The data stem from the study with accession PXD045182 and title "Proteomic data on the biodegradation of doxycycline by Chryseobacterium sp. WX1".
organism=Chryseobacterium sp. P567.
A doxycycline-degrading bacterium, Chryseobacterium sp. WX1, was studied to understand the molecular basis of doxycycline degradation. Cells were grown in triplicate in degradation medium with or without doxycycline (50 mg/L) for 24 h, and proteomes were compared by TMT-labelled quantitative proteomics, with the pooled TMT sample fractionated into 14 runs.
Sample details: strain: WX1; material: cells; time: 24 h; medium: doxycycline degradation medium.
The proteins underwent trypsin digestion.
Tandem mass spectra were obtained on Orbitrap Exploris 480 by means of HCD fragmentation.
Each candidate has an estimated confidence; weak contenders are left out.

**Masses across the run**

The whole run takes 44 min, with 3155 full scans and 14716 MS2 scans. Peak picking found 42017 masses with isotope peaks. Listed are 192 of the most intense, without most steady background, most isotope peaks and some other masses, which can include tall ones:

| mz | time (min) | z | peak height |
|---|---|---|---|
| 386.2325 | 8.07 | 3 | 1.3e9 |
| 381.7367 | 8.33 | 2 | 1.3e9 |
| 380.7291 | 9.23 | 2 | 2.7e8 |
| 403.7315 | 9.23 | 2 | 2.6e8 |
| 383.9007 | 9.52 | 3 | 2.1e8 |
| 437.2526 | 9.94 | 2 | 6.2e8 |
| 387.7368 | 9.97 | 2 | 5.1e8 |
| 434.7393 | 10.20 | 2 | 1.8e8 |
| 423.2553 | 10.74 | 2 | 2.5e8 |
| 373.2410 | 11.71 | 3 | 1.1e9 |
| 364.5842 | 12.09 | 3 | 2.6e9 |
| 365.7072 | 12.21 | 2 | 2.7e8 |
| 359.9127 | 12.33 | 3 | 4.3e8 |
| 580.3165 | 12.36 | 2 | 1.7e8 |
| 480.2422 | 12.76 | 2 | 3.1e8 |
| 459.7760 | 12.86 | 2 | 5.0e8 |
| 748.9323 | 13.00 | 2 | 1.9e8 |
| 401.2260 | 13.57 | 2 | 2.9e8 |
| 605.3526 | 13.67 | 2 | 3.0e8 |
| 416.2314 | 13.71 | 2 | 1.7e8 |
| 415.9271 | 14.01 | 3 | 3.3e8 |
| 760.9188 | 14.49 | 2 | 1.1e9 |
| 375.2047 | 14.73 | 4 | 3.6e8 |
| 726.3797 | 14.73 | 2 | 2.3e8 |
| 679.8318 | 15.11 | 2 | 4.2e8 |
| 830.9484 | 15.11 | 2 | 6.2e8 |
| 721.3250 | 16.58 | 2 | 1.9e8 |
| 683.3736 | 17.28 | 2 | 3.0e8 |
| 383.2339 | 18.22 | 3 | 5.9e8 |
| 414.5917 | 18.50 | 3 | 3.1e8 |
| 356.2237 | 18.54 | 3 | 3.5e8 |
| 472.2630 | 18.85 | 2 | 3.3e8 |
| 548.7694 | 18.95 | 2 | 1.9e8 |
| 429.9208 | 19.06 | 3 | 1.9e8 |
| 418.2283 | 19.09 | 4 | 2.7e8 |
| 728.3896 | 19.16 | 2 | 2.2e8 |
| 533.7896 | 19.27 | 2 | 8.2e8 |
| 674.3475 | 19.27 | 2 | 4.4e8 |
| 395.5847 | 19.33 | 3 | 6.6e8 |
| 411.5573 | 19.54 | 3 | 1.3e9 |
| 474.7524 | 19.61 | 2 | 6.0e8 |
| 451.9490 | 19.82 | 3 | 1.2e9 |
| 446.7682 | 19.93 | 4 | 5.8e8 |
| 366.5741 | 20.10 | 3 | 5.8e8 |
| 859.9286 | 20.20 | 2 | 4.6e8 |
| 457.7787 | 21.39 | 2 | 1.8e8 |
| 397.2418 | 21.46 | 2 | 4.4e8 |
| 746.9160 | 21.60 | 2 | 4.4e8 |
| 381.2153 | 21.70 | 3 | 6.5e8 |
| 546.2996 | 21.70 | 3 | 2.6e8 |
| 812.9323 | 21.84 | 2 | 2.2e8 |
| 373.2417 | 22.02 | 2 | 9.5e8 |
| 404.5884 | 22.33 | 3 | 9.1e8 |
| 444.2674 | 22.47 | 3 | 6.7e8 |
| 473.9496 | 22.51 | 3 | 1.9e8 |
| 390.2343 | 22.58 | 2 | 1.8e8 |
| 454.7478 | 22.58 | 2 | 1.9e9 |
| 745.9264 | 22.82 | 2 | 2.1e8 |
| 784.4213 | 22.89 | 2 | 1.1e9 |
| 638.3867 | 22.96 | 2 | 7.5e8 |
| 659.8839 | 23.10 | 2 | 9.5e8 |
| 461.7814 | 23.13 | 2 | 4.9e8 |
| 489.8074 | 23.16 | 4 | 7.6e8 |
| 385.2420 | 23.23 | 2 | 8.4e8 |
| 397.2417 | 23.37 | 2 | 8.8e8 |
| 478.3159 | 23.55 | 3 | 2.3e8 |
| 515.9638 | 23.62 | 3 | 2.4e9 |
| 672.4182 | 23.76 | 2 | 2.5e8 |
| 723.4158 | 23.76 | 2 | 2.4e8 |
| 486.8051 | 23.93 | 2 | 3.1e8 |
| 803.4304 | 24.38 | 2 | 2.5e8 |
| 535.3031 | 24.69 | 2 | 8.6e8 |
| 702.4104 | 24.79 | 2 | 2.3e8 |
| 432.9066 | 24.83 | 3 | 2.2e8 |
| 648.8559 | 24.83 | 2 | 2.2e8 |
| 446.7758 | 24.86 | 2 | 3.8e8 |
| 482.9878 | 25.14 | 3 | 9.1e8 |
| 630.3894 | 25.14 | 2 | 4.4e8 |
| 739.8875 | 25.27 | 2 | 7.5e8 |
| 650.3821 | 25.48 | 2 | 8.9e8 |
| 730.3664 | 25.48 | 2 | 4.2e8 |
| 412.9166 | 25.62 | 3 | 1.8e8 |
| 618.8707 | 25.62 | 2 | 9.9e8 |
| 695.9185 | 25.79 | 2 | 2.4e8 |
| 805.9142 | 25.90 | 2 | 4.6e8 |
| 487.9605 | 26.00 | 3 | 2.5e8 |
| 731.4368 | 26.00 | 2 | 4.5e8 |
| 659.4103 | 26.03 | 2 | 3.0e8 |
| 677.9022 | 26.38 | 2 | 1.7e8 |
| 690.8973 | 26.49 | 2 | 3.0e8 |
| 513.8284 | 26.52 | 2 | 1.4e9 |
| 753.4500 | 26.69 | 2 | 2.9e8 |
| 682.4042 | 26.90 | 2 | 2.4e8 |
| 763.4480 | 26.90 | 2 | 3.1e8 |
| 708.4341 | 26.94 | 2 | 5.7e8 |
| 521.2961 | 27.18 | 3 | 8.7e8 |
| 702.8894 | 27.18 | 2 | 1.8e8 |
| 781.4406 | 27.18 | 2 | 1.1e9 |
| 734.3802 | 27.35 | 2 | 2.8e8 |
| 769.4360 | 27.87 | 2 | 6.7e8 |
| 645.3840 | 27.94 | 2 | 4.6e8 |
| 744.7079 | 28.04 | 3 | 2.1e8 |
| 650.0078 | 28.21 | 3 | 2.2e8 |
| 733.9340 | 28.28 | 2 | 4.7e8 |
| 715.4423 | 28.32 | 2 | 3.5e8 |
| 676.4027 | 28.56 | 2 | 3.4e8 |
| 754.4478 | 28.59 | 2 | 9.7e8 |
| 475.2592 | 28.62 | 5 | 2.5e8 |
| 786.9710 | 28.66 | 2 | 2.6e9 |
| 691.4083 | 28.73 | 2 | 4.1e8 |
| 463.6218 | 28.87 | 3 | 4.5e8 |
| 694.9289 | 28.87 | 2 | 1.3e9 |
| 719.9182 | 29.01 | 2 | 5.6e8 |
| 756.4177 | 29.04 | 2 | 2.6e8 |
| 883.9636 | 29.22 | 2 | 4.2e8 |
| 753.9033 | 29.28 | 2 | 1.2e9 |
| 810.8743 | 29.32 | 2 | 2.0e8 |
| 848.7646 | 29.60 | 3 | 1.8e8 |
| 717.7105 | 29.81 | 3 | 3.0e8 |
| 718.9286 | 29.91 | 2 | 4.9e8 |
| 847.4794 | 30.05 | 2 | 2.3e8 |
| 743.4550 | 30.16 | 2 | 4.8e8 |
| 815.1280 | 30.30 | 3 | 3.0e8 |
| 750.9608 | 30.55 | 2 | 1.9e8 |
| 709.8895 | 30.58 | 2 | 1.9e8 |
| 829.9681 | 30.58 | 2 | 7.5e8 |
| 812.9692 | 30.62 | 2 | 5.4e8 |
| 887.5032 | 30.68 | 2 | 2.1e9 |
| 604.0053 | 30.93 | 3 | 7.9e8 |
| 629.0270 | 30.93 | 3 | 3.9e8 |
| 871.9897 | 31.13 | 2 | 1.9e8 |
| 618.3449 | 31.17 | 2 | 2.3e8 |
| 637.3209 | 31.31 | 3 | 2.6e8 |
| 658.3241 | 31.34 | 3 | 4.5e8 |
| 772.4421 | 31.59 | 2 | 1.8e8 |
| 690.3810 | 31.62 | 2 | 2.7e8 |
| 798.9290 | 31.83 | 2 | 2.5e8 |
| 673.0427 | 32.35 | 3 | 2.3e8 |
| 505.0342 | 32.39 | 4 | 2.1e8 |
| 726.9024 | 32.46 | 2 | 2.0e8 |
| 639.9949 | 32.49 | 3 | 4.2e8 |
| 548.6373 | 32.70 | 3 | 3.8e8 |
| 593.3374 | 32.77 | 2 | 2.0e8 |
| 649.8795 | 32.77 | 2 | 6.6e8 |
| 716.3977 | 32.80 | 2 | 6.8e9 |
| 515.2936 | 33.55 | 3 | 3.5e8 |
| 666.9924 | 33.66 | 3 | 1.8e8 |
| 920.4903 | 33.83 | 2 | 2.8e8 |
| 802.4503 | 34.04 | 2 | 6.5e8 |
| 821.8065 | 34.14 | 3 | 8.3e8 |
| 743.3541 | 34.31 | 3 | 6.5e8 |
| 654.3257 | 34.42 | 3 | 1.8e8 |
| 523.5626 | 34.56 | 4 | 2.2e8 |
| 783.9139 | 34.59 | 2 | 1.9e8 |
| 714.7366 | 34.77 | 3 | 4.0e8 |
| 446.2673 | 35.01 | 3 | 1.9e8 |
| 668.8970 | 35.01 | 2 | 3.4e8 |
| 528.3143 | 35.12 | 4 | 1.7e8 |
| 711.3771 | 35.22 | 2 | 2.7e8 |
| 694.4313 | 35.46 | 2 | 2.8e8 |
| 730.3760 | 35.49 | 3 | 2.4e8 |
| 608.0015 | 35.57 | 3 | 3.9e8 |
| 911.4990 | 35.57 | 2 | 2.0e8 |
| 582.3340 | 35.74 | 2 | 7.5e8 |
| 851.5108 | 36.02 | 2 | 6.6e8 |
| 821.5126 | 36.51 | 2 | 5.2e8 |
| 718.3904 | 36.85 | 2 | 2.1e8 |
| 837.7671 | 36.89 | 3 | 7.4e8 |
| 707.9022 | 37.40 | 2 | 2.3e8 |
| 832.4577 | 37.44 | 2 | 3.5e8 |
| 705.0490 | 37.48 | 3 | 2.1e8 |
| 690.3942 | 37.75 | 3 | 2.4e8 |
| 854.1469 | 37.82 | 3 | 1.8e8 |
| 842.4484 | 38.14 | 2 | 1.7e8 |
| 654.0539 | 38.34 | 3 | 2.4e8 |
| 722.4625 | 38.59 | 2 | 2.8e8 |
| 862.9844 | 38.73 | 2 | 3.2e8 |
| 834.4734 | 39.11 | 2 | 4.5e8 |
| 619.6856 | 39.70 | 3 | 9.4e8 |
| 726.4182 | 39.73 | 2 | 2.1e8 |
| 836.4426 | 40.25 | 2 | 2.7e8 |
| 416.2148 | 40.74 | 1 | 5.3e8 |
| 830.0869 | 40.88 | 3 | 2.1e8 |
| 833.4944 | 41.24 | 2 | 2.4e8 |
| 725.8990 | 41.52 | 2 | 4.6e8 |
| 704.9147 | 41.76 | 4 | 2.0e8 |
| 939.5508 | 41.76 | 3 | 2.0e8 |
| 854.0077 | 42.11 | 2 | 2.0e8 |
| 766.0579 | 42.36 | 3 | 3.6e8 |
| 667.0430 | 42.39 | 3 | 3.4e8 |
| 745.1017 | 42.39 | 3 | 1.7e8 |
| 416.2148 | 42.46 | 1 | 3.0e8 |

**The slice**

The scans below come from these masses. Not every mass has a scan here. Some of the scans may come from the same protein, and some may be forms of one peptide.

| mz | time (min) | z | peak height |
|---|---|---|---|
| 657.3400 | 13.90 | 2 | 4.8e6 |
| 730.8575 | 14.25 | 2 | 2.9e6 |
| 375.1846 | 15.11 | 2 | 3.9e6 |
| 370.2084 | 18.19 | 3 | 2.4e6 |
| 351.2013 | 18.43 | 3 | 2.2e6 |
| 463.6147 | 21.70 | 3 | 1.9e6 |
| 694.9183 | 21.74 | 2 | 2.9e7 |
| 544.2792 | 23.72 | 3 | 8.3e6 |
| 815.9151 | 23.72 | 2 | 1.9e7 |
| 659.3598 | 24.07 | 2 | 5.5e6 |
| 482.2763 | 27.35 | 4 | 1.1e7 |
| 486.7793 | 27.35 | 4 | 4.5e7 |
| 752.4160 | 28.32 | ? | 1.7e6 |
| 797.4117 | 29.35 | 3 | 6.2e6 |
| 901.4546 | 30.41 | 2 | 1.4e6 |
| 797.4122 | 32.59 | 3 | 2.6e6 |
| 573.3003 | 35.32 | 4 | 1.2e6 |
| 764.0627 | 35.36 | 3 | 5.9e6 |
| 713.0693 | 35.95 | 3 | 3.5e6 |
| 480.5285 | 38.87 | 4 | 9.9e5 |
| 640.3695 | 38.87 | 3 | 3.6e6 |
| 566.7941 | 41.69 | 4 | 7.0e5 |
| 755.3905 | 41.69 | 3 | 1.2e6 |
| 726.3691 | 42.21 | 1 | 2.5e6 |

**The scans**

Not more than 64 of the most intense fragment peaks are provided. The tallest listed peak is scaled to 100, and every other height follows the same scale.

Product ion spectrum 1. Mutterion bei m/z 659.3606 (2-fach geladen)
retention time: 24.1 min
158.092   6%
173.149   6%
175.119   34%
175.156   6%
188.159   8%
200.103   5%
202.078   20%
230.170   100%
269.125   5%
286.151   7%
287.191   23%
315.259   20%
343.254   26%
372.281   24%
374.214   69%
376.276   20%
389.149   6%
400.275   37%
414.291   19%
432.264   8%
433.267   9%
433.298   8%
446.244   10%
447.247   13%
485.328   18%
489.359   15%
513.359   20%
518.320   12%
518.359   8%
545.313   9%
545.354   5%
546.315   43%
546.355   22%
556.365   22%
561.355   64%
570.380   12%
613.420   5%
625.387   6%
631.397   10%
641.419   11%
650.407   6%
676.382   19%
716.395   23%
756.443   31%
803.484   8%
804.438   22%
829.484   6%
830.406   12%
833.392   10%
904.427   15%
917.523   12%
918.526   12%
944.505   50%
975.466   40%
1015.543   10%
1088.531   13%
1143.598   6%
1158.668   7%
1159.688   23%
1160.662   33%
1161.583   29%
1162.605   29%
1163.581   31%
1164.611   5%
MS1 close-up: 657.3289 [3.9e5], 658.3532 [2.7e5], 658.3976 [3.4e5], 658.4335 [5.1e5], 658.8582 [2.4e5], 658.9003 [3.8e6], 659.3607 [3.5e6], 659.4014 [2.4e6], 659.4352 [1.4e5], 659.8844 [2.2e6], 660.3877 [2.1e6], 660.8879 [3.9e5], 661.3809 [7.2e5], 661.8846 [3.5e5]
Matched peaks: intact tag = 230.170, y3 = 374.214, b7 = 944.505, y9 = 975.466, y1 = 175.119, b1 = 343.254, b5 = 716.395, b4 = 556.365, a1 = 315.259, b2 = 414.291, b3 = 485.328, y8 = 904.427, b8 = 1015.543, y7 = 833.392, y2-17 = 286.151, b9 = 1143.598, b6 = 829.484, C(+57.02)LD internal = 389.149, y1-17 = 158.092
Top candidate: (+229.16)-LAAAC(+57.02)LDAQR (99%)
From: Acyl-CoA dehydrogenase (EU348_21935, A0A411DTL8, Chryseobacterium indologenes)

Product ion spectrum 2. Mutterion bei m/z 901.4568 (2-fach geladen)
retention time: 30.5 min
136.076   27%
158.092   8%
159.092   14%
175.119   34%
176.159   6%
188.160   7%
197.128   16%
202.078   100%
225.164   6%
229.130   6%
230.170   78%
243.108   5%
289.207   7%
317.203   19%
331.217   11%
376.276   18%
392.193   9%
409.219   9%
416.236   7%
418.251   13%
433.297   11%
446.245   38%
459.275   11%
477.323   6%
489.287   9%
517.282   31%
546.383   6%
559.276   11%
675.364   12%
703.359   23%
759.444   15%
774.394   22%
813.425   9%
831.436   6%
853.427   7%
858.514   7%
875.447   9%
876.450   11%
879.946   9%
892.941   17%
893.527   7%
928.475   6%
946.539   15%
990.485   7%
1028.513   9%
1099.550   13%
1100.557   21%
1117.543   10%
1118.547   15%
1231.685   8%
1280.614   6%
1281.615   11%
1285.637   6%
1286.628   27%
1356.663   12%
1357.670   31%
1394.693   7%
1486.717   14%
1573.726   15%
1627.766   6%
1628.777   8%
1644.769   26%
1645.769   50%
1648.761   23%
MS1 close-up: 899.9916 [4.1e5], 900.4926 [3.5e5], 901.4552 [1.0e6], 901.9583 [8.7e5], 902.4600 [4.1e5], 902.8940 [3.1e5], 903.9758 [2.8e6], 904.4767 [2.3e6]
Matched peaks: intact tag = 230.170, b2 = 446.245, y1 = 175.119, b3 = 517.282, imm. Y = 136.076, b4 = 703.359, b5 = 774.394, b1 = 317.203, p-17^2 = 892.941, imm. W = 159.092, y9 = 1099.550, a2 = 418.251, y11 = 1356.663, a4 = 675.364, b8 = 1117.543, y6 = 813.425, a3 = 489.287, b6 = 875.447, y3-17 = 392.193, y3 = 409.219, y8 = 1028.513, y1-17 = 158.092, a1 = 289.207, b9 = 1280.614, y10 = 1285.637, y2-17 = 229.130
Top candidate: (+229.16)-SEAWATNQYIYAR (99%)
From: Alpha-mannosidase (EU348_04795, A0A411DJM3, Chryseobacterium indologenes)

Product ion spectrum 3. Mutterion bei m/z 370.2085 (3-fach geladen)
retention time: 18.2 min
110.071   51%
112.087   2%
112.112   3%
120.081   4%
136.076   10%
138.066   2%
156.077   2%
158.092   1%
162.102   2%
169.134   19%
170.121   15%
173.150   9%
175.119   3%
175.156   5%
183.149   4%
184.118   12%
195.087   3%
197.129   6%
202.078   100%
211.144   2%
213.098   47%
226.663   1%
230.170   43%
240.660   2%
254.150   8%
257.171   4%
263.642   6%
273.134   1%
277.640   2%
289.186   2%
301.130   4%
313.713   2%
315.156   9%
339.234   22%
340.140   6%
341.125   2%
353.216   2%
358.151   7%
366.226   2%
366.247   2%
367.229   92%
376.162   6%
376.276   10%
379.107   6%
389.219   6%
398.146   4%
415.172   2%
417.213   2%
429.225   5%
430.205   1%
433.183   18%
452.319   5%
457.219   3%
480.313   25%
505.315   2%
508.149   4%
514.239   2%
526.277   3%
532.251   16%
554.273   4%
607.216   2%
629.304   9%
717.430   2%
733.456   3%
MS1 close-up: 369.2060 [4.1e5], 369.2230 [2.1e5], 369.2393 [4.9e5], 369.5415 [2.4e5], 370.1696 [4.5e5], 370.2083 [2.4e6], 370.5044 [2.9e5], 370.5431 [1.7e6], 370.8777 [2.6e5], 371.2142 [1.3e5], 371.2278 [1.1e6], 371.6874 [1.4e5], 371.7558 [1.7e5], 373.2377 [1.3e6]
Matched peaks: b1 = 367.229, imm. H = 110.071, y2 = 213.098, intact tag = 230.170, b2 = 480.313, a1 = 339.234, PV-28 internal = 169.134, y4 = 433.183, y5 = 532.251, b1^2 = 184.118, imm. Y = 136.076, y6^2 = 315.156, y6 = 629.304, PVG internal = 254.150, y3-18 = 358.151, PV internal = 197.129, y3 = 376.162, a2 = 452.319, PVGYH internal = 554.273, LP-28 internal = 183.149, YH internal = 301.130, y2-18 = 195.087, VGYH internal = 457.219, b5 = 733.456, PVGY internal = 417.213, y4-18 = 415.172, b3^2 = 289.186, LP internal = 211.144, b2^2 = 240.660, YH-28 internal = 273.134
Top candidate: (+229.16)-HLPVGYHG (99%)
From: fumarylacetoacetase (fahA, A0A5R9PT98, Chryseobacterium indologenes)

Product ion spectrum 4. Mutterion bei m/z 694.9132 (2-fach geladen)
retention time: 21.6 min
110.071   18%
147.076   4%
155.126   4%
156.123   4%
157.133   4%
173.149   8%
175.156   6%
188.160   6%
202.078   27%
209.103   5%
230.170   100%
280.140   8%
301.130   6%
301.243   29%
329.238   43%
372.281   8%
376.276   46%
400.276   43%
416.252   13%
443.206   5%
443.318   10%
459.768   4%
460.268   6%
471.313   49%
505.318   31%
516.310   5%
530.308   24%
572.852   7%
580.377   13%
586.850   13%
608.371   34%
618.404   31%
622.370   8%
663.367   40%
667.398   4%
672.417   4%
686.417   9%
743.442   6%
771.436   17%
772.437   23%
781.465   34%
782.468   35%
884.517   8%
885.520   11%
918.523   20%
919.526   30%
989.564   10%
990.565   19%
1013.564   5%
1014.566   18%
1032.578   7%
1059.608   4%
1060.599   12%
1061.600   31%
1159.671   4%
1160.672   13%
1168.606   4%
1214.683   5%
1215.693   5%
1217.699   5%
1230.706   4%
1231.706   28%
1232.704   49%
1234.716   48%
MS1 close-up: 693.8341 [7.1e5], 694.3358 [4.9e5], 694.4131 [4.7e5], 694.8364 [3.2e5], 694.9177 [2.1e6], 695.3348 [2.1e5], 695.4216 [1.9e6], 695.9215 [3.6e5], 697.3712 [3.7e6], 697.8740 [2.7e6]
Matched peaks: intact tag = 230.170, b3 = 471.313, y1 = 376.276, b1 = 329.238, b2 = 400.276, b4 = 608.371, y4 = 781.465, y2 = 505.318, y3 = 618.404, a1 = 301.243, y5 = 918.523, imm. H = 110.071, b5 = 771.436, a4 = 580.377, y7 = 1060.599, y6 = 989.564, a3 = 443.318, a2 = 372.281, b6 = 884.517, AAH internal = 280.140, HY internal = 301.130, a5 = 743.442, b7 = 1013.564, AH internal = 209.103, AAHY internal = 443.206, y5^2 = 459.768
Top candidate: (+229.16)-VAAHYIEK(+229.16) (90%)
From: Acyl-CoA dehydrogenase (EU348_21935, A0A411DTL8, Chryseobacterium indologenes)

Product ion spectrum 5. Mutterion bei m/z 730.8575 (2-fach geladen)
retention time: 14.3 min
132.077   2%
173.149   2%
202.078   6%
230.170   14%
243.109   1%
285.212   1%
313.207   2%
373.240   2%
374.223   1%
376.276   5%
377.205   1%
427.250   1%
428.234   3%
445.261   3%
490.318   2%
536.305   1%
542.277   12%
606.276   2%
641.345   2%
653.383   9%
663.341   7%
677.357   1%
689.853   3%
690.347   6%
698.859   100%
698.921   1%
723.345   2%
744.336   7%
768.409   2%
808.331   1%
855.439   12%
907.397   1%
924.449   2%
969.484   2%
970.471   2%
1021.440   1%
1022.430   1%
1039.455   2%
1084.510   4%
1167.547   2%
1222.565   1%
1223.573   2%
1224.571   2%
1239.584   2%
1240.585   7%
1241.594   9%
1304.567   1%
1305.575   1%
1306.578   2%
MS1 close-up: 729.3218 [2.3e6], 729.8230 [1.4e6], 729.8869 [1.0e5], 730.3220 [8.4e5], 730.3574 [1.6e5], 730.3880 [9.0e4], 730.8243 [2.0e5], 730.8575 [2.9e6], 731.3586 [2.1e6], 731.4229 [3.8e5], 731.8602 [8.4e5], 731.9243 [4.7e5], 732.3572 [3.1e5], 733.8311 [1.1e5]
Matched peaks: p-64^2 = 698.859, intact tag = 230.170, y5 = 855.439, b3-64 = 542.277, y3 = 653.383, b5-64 = 744.336, y1 = 376.276, y7 = 1084.510, y2 = 490.318, b3 = 606.276, y4 = 768.409, y6 = 970.471, b7-64 = 1021.440, b5 = 808.331, b1 = 377.205, b2-64 = 427.250, b6-64 = 907.397
Top candidate: (+229.16)-M(+15.99)NN(+0.98)SDYNK(+229.16) (75%); (+229.16)-M(+15.99)N(+0.98)NSDYNK(+229.16) (20%)
From: a variant or close relative of YtxH domain-containing protein (EU348_21415, A0A411DTF5, Chryseobacterium indologenes)

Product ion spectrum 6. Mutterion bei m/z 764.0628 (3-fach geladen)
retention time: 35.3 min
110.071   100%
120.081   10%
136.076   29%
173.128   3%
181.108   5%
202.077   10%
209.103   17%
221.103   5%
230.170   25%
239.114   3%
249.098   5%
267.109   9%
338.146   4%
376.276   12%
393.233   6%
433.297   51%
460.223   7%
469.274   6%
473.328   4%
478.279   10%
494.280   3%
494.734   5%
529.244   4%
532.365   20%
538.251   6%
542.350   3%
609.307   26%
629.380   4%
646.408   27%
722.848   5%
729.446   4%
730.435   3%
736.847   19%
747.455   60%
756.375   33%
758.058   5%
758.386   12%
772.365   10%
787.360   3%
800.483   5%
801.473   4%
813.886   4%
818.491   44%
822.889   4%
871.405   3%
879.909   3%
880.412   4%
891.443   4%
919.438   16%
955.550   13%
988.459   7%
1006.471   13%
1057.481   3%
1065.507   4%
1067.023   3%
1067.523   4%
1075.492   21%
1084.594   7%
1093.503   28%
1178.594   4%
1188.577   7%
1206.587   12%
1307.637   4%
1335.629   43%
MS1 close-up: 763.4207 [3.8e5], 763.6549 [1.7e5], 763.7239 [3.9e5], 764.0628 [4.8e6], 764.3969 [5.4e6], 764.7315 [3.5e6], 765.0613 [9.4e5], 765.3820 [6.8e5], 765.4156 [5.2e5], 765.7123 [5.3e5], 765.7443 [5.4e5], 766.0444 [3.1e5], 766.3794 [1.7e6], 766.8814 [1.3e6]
Matched peaks: imm. H = 110.071, y5 = 747.455, y2 = 433.297, y6 = 818.491, b9 = 1335.629, b4 = 756.375, imm. Y = 136.076, b7 = 1093.503, y4 = 646.408, b3 = 609.307, intact tag = 230.170, b7-18 = 1075.492, y3 = 532.365, b10^2 = 736.847, HA internal = 209.103, b5 = 919.438, b6 = 1006.471, y7 = 955.550, p-17^3 = 758.386, y1 = 376.276, b8 = 1206.587, b11^2 = 772.365, imm. F = 120.081, y7^2 = 478.279, EH internal = 267.109, b8-18 = 1188.577, y8 = 1084.594, b6-18 = 988.459, b1 = 393.233, y7-18^2 = 469.274, y6-18 = 800.483, p-18^3 = 758.058, EH-18 internal = 249.098, HA-28 internal = 181.108, b12-18^2 = 813.886, a7 = 1065.507, b12^2 = 822.889, b13^2 iso1 = 880.412, EHA internal = 338.146, a9 = 1307.637, y5-18 = 729.446, a5 = 891.443, a8 = 1178.594, y6-17 = 801.473, y4-17 = 629.380, y5-17 = 730.435, b2 = 494.280, b13^2 = 879.909, b13-17^2 = 871.405, EH-28 internal = 239.114
Top candidate: (+229.16)-YTDFYSSIEHATNVGK(+229.16) (99%)
From: fumarylacetoacetase (fahA, A0A5R9PT98, Chryseobacterium indologenes)

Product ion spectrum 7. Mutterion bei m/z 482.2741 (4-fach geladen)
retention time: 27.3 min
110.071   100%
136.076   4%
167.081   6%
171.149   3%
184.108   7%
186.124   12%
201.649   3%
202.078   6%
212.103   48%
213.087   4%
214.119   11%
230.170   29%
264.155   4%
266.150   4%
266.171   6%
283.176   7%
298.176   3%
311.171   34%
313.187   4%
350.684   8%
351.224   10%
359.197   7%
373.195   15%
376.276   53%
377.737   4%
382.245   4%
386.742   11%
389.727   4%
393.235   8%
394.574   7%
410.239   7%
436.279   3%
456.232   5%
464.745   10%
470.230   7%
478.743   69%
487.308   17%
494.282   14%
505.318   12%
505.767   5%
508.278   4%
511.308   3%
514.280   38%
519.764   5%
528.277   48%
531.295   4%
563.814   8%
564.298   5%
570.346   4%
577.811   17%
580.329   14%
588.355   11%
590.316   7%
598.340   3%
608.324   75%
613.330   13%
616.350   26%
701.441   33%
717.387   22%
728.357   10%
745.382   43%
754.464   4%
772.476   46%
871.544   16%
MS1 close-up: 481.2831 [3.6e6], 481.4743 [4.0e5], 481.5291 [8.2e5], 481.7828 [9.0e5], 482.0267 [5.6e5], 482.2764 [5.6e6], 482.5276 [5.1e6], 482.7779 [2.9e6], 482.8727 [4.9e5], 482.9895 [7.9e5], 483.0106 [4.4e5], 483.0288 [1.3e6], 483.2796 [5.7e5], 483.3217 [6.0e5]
Matched peaks: imm. H = 110.071, b3 = 608.324, b6^2 = 478.743, y1 = 376.276, PN internal = 212.103, b7^2 = 528.277, y5 = 772.476, b4 = 745.382, PNV internal = 311.171, y4 = 701.441, intact tag = 230.170, a4 = 717.387, y2-18 = 487.308, b8^2 = 577.811, y6 = 871.544, b4^2 = 373.195, a3 = 580.329, b2 = 494.282, b9^2 = 613.330, y2 = 505.318, NV-28 internal = 186.124, y5^2 = 386.742, NV internal = 214.119, y3 = 588.355, b4-17 = 728.357, y4^2 = 351.224, b1 = 393.235, PN-28 internal = 184.108, PNVV internal = 410.239, b3-18 = 590.316, b6-17^2 = 470.230, b7-17^2 = 519.764, T(-18.01)E internal = 213.087, NVV internal = 313.187, y3-18 = 570.346, y5-18 = 754.464, y5-18^2 = 377.737, imm. Y = 136.076, y6^2 = 436.279
Top candidate: (+229.16)-YTNHPNVVALT(-18.01)EK(+229.16) (85%)
From: Acyl-CoA dehydrogenase (EU348_21935, A0A411DTL8, Chryseobacterium indologenes)

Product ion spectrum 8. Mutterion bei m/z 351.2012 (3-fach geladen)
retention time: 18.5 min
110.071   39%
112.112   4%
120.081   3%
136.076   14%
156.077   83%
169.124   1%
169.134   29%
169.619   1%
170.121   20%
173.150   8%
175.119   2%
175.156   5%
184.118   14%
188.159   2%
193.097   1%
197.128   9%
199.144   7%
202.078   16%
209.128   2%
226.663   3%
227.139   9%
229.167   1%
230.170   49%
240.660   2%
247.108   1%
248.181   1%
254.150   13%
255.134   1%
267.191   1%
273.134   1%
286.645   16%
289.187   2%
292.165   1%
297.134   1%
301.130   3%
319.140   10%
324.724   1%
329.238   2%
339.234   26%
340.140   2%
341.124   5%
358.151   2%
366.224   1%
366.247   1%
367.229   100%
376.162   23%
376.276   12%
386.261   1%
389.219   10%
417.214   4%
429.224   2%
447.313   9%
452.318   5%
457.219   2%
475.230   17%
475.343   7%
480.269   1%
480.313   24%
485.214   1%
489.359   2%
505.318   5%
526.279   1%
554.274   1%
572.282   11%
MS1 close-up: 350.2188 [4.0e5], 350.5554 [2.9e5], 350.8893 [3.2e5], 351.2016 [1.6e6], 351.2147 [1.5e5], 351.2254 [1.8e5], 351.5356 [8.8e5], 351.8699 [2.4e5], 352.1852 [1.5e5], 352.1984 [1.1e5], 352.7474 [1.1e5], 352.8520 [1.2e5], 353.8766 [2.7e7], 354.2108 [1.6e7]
Relative to scan 3, the neutral mass is about 57.02 Da lighter. Shared peaks include that scan's b1, b1^2, b2, b2^2 and b3^2. Moved by the same mass: scan 3's y2 to 156.077 (y1 here), y3 to 319.140 (y2 here), y4 to 376.162 (y3 here), y5 to 475.230 (y4 here), y6 to 572.282 (y5 here).
Matched peaks: b1 = 367.229, y1 = 156.077, intact tag = 230.170, imm. H = 110.071, PV-28 internal = 169.134, a1 = 339.234, b2 = 480.313, y3 = 376.162, y4 = 475.230, y5^2 = 286.645, b1^2 = 184.118, imm. Y = 136.076, PVG internal = 254.150, y5 = 572.282, y2 = 319.140, PV internal = 197.128, a2 = 452.318, PVGY internal = 417.214, y2-18 = 301.130, y3-18 = 358.151, b3^2 = 289.187, y4-18 = 457.219, b2^2 = 240.660
Top candidate: (+229.16)-HLPVGYH (99%)
From: fumarylacetoacetase (fahA, A0A5R9PT98, Chryseobacterium indologenes)

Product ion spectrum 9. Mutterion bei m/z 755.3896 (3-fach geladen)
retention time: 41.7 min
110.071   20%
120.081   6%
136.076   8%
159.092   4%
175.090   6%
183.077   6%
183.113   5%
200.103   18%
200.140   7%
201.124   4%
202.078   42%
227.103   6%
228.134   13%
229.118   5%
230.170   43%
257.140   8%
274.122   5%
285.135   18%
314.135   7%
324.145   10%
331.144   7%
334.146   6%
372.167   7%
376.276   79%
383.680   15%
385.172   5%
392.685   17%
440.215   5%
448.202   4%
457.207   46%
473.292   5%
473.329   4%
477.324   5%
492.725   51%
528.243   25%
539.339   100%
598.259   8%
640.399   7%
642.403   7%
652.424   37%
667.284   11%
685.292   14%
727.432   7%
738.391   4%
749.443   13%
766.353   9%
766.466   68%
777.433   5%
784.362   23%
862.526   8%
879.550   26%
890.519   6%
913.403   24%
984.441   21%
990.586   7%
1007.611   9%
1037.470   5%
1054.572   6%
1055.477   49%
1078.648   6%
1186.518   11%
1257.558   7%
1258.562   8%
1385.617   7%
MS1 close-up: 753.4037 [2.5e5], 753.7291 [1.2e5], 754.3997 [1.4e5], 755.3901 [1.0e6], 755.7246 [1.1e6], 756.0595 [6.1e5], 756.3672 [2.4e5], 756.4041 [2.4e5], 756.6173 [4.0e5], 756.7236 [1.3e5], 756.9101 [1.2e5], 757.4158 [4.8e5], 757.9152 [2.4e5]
Matched peaks: y2 = 539.339, y1 = 376.276, y4 = 766.466, b9^2 = 492.725, b10 = 1055.477, b8^2 = 457.207, intact tag = 230.170, y3 = 652.424, y5 = 879.550, b10^2 = 528.243, b8 = 913.403, b7 = 784.362, b9 = 984.441, imm. H = 110.071, b2 = 285.135, AQ internal = 200.103, b7^2 = 392.685, b7-18^2 = 383.680, b6 = 685.292, y4-17 = 749.443, LN internal = 228.134, b11 = 1186.518, b6-18 = 667.284, y6 = 1007.611, b7-18 = 766.353, imm. Y = 136.076, b5 = 598.259, y5-17 = 862.526, b12 iso1 = 1258.562, a2 = 257.140, b3 = 372.167, MAQ internal = 331.144, LN-28 internal = 200.140, b12 = 1257.558, SPE internal = 314.135, y6-17 = 990.586, b13 = 1385.617, imm. F = 120.081, y7 = 1078.648, b6-18^2 = 334.146, PE internal = 227.103, VE internal = 229.118, AAM internal = 274.122, b10-18 = 1037.470, b8-18^2 = 448.202, VE-28 internal = 201.124
Top candidate: HFSPESVEAAMAQLNLYK(+229.16) (99%)
From: Acyl-CoA dehydrogenase (EU348_21935, A0A411DTL8, Chryseobacterium indologenes)

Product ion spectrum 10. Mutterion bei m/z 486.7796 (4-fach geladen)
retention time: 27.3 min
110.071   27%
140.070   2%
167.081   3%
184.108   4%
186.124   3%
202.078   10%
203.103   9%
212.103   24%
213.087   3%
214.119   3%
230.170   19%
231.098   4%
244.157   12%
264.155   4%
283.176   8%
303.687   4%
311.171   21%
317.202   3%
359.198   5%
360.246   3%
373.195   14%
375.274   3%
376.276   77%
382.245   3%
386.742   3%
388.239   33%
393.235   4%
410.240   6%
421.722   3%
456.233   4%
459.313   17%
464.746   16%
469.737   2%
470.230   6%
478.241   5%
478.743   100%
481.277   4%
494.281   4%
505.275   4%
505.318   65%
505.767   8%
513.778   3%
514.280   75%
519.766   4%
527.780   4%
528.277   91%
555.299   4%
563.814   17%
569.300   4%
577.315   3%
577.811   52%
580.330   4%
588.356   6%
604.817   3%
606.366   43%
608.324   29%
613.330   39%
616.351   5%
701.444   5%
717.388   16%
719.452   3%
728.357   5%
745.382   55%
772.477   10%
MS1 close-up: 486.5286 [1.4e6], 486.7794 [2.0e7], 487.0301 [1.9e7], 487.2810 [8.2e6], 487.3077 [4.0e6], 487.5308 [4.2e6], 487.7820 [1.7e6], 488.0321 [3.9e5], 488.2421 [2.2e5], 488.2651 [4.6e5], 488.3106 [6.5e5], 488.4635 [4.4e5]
Compared with scan 7, the neutral mass is about 18.02 Da heavier. The peaks in common include that scan's b4, b4^2, b6^2, b7^2, b8^2, b9^2, y1 and y2. Shifted by that mass: scan 7's y3 to 606.366, y4 to 719.452.
Matched peaks: b6^2 = 478.743, b7^2 = 528.277, y1 = 376.276, y2 = 505.318, b4 = 745.382, b8^2 = 577.811, y3 = 606.366, b9^2 = 613.330, b3 = 608.324, imm. H = 110.071, PN internal = 212.103, PNV internal = 311.171, intact tag = 230.170, a4 = 717.388, b4^2 = 373.195, y2-18^2 = 244.157, y5-18 = 772.477, TE-28 internal = 203.103, b6-17^2 = 470.230, PNVV internal = 410.240, y3-18 = 588.356, y4-18 = 701.444, b4-17 = 728.357, b8-17^2 = 569.300, y3^2 = 303.687, PN-28 internal = 184.108, b7-17^2 = 519.766, b2 = 494.281, b1 = 393.235, PNVVA internal = 481.277, a3 = 580.330, TE internal = 231.098, b9-17^2 = 604.817, NV internal = 214.119, TE-18 internal = 213.087, b5^2 = 421.722, NV-28 internal = 186.124, y5-18^2 = 386.742, y4 = 719.452, b6-18^2 = 469.737
Top candidate: (+229.16)-YTNHPNVVALTEK(+229.16) (99%)
From: Acyl-CoA dehydrogenase (EU348_21935, A0A411DTL8, Chryseobacterium indologenes)

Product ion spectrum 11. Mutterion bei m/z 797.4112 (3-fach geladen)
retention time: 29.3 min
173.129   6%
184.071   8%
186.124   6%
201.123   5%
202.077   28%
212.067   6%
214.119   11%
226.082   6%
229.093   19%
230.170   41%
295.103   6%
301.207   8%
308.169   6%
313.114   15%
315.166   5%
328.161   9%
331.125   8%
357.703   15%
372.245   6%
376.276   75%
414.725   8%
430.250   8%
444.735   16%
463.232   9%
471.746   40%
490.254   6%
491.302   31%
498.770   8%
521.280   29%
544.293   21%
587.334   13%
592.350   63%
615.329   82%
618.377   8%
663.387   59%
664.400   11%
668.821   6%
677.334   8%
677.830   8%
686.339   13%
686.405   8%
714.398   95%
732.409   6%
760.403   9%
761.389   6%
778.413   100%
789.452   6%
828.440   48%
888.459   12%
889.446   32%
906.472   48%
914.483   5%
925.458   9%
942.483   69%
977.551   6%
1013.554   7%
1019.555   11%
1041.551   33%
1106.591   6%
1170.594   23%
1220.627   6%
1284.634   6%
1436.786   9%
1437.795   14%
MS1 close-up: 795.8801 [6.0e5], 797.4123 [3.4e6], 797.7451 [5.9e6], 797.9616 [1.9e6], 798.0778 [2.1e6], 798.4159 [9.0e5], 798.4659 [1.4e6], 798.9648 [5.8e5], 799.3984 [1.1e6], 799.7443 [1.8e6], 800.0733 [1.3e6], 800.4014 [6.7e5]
Matched peaks: y5 = 778.413, b5 = 714.398, b4 = 615.329, y1 = 376.276, b7 = 942.483, y3 = 592.350, y4 = 663.387, b6 = 828.440, y6 = 906.472, intact tag = 230.170, b8 = 1041.551, y6-17 = 889.446, y2 = 491.302, b9 = 1170.594, b3 = 544.293, NN internal = 229.093, y6-18^2 = 444.735, ENS-18 internal = 313.114, a4 = 587.334, y14^2 = 888.459, y7 = 1019.555, VN internal = 214.119, b7-17 = 925.458, VNN internal = 328.161, y5-18 = 760.403, b2 = 430.250, b1 = 301.207, ENS internal = 331.125, a5 = 686.405, a8 = 1013.554, VN-28 internal = 186.124, y5-17 = 761.389, SL-28 internal = 173.129, y8 = 1106.591, y9 = 1220.627, b10 = 1284.634, a7 = 914.483, NSL internal = 315.166, SL internal = 201.123
Top candidate: (+229.16)-AENAVNNVENSLQN(+0.98)ATDK(+229.16) (99%)
From: YtxH domain-containing protein (EU348_21415, A0A411DTF5, Chryseobacterium indologenes)

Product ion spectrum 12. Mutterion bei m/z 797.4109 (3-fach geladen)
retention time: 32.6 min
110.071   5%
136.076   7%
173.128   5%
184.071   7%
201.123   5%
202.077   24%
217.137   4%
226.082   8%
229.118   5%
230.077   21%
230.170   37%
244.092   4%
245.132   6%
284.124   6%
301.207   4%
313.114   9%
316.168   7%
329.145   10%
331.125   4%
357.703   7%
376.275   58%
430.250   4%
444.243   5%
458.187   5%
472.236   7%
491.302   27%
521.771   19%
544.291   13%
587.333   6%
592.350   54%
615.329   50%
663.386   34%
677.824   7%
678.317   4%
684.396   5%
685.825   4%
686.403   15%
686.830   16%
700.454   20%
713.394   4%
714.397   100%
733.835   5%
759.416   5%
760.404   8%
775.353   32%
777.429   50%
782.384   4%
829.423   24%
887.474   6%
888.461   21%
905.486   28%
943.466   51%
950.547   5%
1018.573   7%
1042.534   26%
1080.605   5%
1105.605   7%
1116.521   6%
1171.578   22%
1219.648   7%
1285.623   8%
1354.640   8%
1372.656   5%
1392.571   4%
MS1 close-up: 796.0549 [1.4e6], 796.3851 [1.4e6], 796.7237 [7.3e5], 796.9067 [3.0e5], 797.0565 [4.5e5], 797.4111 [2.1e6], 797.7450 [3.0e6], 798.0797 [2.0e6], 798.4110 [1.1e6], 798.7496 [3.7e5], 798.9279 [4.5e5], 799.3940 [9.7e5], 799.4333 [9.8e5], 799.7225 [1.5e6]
The same precursor as scan 11, but 3 min later. A modification may sit on another residue here, which would move the fragments between the two sites. Recurring here: scan 11's b2, b3, b4, b5, y1, y2, y3 and y4.
Matched peaks: b5 = 714.397, y1 = 376.275, y3 = 592.350, b7 = 943.466, b4 = 615.329, y5 = 777.429, intact tag = 230.170, y4 = 663.386, y6 = 905.486, y2 = 491.302, b8 = 1042.534, b6 = 829.423, b9 = 1171.578, N(+0.98)N internal = 230.077, a5 = 686.403, b3 = 544.291, VN(+0.98)N internal = 329.145, ENS-18 internal = 313.114, y5-17 = 760.404, b10 = 1285.623, b11-18 = 1354.640, EN-18 internal = 226.082, y9 = 1219.648, y8 = 1105.605, y7 = 1018.573, y6-18 = 887.474, a4 = 587.333, y6-18^2 = 444.243, SL internal = 201.123, SL-28 internal = 173.128, VE internal = 229.118, N(+0.98)NVE internal = 458.187, b11 = 1372.656, y5-18 = 759.416, b1 = 301.207, b2 = 430.250, EN internal = 244.092, ENS internal = 331.125
Top candidate: (+229.16)-AENAVN(+0.98)NVENSLQNATDK(+229.16) (98%)
From: YtxH domain-containing protein (EU348_21415, A0A411DTF5, Chryseobacterium indologenes)

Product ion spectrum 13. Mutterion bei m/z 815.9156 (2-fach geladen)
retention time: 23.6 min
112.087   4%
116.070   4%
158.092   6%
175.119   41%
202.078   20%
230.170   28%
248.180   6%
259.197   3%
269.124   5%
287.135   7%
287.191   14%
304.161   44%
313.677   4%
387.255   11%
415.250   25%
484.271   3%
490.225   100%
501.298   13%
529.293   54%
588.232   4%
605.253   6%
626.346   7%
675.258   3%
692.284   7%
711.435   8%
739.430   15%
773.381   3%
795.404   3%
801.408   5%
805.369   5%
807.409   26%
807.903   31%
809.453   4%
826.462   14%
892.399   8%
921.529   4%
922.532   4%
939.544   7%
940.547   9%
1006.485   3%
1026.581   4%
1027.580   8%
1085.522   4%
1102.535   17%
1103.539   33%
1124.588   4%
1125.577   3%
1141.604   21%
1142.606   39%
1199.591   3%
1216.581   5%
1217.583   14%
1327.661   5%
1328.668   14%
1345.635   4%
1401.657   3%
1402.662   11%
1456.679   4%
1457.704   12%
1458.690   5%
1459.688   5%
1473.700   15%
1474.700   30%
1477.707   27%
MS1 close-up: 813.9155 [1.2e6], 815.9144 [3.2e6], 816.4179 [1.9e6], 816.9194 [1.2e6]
Matched peaks: y4 = 490.225, b3 = 529.293, y2 = 304.161, y1 = 175.119, intact tag = 230.170, p-17^2 = 807.409, b2 = 415.250, b9 = 1141.604, y10 = 1102.535, b5 = 739.430, b6 = 826.462, b1 = 287.191, a3 = 501.298, a2 = 387.255, y8 = 892.399, a5 = 711.435, y2-17 = 287.135, b7 = 939.544, y6 = 692.284, b4 = 626.346, y5 = 605.253, y1-17 = 158.092, y11 = 1216.581, b11 = 1327.661, y7 = 805.369, imm. R-17 = 112.087, b8 = 1026.581, b9-17 = 1124.588, y5-17 = 588.232, b7-18 = 921.529, y6-17 = 675.258, a1 = 259.197
Top candidate: (+229.16)-GQNPLSLSN(+0.98)GEER (99%)
From: fumarylacetoacetase (fahA, A0A5R9PT98, Chryseobacterium indologenes)

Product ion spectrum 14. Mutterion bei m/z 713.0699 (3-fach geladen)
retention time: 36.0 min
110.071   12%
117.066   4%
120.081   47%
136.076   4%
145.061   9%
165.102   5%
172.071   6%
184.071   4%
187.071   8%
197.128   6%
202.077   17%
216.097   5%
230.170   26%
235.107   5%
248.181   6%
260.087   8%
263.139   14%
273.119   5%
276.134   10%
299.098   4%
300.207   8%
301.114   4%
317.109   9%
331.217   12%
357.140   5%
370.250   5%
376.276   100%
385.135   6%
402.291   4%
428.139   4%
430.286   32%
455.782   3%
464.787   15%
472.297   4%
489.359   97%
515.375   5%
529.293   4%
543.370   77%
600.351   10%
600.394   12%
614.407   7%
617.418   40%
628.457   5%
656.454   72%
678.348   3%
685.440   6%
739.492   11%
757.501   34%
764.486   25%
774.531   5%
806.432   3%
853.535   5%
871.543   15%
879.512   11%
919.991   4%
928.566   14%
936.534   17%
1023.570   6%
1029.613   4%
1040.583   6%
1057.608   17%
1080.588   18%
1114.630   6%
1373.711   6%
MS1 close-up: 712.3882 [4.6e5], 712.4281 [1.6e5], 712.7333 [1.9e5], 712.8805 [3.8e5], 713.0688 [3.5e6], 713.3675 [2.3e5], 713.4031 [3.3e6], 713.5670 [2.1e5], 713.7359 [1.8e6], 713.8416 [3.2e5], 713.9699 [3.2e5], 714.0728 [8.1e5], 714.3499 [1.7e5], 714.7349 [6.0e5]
Matched peaks: y1 = 376.276, y2 = 489.359, b3 = 543.370, b4 = 656.454, imm. F = 120.081, y3 = 617.418, b5 = 757.501, b2 = 430.286, intact tag = 230.170, y4 = 764.486, y8 = 1080.588, y6 = 936.534, b8 = 1057.608, b6 = 871.543, b7 = 928.566, y3-17 = 600.394, b1 = 331.217, b5-18 = 739.492, y5 = 879.512, FQ internal = 276.134, GSGD internal = 317.109, GS internal = 145.061, GE internal = 187.071, SGD internal = 260.087, b9 = 1114.630, b12 = 1373.711, NG internal = 172.071, b8-17 = 1040.583, y7 = 1023.570, a3 = 515.375, TN internal = 216.097, a4 = 628.457, TNG internal = 273.119, b6-18 = 853.535, a2 = 402.291, NGE internal = 301.114, a8 = 1029.613, GS-28 internal = 117.066
Top candidate: (+229.16)-TVLLTNGEGSGDFQLK(+229.16) (99%)
From: TonB-dependent receptor plug domain-containing protein (EU348_09900, A0A411DM89, Chryseobacterium indologenes)

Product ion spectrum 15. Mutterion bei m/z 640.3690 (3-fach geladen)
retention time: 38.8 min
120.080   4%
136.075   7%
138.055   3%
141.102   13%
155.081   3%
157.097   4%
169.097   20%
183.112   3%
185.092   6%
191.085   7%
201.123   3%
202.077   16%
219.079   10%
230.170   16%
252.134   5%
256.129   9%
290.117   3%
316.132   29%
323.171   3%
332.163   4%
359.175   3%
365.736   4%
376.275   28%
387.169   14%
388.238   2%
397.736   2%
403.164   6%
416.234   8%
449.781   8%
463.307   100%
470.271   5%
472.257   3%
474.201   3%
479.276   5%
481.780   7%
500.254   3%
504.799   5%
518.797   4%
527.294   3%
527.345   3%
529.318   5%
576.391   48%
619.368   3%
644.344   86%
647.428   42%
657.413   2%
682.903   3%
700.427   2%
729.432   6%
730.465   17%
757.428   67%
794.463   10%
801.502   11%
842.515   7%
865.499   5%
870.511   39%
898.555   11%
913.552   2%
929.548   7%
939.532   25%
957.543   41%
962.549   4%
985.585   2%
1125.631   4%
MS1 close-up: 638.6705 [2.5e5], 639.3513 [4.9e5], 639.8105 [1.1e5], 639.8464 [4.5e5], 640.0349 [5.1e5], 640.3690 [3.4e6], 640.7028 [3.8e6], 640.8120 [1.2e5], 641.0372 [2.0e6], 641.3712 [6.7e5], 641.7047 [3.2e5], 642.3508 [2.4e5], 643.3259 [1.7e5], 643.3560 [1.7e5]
Matched peaks: y2 = 463.307, b4 = 644.344, b5 = 757.428, y3 = 576.391, y4 = 647.428, b7 = 957.543, b6 = 870.511, PAM(+15.99) internal = 316.132, y1 = 376.275, b7-18 = 939.532, PA internal = 169.097, y5-64 = 730.465, intact tag = 230.170, PAM(+15.99)A internal = 387.169, PA-28 internal = 141.102, y7-64 = 898.555, y6-64 = 801.502, AM(+15.99) internal = 219.079, y5 = 794.463, SPA internal = 256.129, y7-64^2 = 449.781, b2 = 416.234, y7^2 = 481.780, a6 = 842.515, a7 = 929.548, AM(+15.99)-28 internal = 191.085, SP internal = 185.092, a5 = 729.432, SPAM(+15.99) internal = 403.164, b3 = 529.318, y6 = 865.499, y7 = 962.549, M(+15.99)AI internal = 332.163, SP-28 internal = 157.097, y5-64^2 = 365.736, b9 = 1125.631, AM(+15.99)A internal = 290.117, LS internal = 201.123, LS-18 internal = 183.112, PAM(+15.99)AI internal = 500.254, y8-64 = 985.585, y5^2 = 397.736, a2 = 388.238
Top candidate: (+229.16)-GELDLLSPAM(+15.99)AISK(+229.16) (99%)
From: Acyl-CoA dehydrogenase (EU348_21935, A0A411DTL8, Chryseobacterium indologenes)

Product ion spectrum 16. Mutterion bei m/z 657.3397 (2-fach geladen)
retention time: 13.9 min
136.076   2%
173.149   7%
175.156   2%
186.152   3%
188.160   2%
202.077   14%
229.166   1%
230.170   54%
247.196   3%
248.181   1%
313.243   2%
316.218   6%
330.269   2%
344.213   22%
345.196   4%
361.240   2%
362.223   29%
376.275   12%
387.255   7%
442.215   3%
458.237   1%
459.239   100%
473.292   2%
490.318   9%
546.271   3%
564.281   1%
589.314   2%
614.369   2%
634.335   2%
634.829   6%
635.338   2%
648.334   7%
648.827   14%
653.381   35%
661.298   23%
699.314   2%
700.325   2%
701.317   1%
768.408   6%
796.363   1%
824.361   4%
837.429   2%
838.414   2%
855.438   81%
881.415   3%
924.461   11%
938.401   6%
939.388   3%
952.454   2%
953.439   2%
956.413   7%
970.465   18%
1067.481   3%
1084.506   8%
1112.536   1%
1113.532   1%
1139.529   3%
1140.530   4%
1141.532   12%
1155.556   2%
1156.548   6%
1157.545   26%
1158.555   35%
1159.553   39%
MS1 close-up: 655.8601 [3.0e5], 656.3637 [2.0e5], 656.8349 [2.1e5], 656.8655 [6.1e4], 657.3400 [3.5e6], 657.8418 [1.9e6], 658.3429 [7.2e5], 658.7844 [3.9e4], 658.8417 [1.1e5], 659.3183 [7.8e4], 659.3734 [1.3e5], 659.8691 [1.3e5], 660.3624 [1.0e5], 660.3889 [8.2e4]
Matched peaks: b2 = 459.239, y5 = 855.438, intact tag = 230.170, y3 = 653.381, b4 = 661.298, b1 = 344.213, y6 = 970.465, p-17^2 = 648.827, y1 = 376.275, y2 = 490.318, p-18^2 = 648.334, a1 = 316.218, y4 = 768.408, b6 = 938.401, b5 = 824.361, b3 = 546.271, b2-17 = 442.215, y5-17 = 838.414, y5-18 = 837.429, y2-17 = 473.292, y6-17 = 953.439, y6-18 = 952.454, imm. Y = 136.076, a5 = 796.363
Top candidate: (+229.16)-NN(+0.98)SDYNK(+229.16) (99%)
From: a variant or close relative of YtxH domain-containing protein (EU348_21415, A0A411DTF5, Chryseobacterium indologenes)

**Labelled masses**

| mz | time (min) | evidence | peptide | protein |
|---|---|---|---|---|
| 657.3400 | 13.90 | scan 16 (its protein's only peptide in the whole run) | (+229.16)-NN(+0.98)SDYNK(+229.16) | a variant or close relative of YtxH domain-containing protein (A0A411DTF5) (rests on one peptide) |
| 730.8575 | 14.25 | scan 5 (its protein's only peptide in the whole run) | (+229.16)-M(+15.99)NN(+0.98)SDYNK(+229.16) (site uncertain) | a variant or close relative of YtxH domain-containing protein (A0A411DTF5) (rests on one peptide) |
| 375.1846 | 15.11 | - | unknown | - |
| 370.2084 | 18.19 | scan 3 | (+229.16)-HLPVGYHG | fahA |
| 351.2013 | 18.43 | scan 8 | (+229.16)-HLPVGYH | fahA |
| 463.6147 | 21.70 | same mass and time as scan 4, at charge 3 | (+229.16)-VAAHYIEK(+229.16) | Acyl-CoA dehydrogenase (A0A411DTL8) |
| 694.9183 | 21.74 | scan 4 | (+229.16)-VAAHYIEK(+229.16) | Acyl-CoA dehydrogenase (A0A411DTL8) |
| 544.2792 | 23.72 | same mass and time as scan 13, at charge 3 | (+229.16)-GQNPLSLSN(+0.98)GEER | fahA |
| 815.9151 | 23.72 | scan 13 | (+229.16)-GQNPLSLSN(+0.98)GEER | fahA |
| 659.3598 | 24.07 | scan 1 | (+229.16)-LAAAC(+57.02)LDAQR | Acyl-CoA dehydrogenase (A0A411DTL8) |
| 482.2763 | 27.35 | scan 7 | (+229.16)-YTNHPNVVALT(-18.01)EK(+229.16) | Acyl-CoA dehydrogenase (A0A411DTL8) |
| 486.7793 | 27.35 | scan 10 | (+229.16)-YTNHPNVVALTEK(+229.16) | Acyl-CoA dehydrogenase (A0A411DTL8) |
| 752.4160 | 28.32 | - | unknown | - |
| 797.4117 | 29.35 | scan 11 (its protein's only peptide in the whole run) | (+229.16)-AENAVNNVENSLQN(+0.98)ATDK(+229.16) | YtxH domain-containing protein (A0A411DTF5) (rests on one peptide) |
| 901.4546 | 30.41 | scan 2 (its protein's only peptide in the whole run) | (+229.16)-SEAWATNQYIYAR | Alpha-mannosidase (A0A411DJM3) (rests on one peptide) |
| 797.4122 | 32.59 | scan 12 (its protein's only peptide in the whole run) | (+229.16)-AENAVN(+0.98)NVENSLQNATDK(+229.16) | YtxH domain-containing protein (A0A411DTF5) (rests on one peptide) |
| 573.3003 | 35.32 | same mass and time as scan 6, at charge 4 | (+229.16)-YTDFYSSIEHATNVGK(+229.16) | fahA |
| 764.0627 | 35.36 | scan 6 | (+229.16)-YTDFYSSIEHATNVGK(+229.16) | fahA |
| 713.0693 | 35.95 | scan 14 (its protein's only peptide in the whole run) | (+229.16)-TVLLTNGEGSGDFQLK(+229.16) | TonB-dependent receptor plug domain-containing protein (A0A411DM89) (rests on one peptide) |
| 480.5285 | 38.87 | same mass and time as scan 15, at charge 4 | (+229.16)-GELDLLSPAM(+15.99)AISK(+229.16) | Acyl-CoA dehydrogenase (A0A411DTL8) |
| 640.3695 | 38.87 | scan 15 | (+229.16)-GELDLLSPAM(+15.99)AISK(+229.16) | Acyl-CoA dehydrogenase (A0A411DTL8) |
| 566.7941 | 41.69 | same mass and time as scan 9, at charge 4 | HFSPESVEAAMAQLNLYK(+229.16) | Acyl-CoA dehydrogenase (A0A411DTL8) |
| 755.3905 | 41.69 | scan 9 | HFSPESVEAAMAQLNLYK(+229.16) | Acyl-CoA dehydrogenase (A0A411DTL8) |
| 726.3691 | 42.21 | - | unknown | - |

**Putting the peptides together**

- Scans 1, 4, 7, 9, 10 and 15: 5 peptides of Acyl-CoA dehydrogenase (EU348_21935, A0A411DTL8, Chryseobacterium indologenes). These scans cover residues 270-279, 427-440, 516-533 and 568-588 of its 591 residues.
- Scans 3, 6, 8 and 13: 4 peptides of fumarylacetoacetase (fahA, A0A5R9PT98, Chryseobacterium indologenes). These scans cover residues 124-139, 154-161 and 368-380 of its 415 residues.
- Scans 5, 11, 12 and 16: 3 peptides of YtxH domain-containing protein (EU348_21415, A0A411DTF5, Chryseobacterium indologenes) or of its close relatives.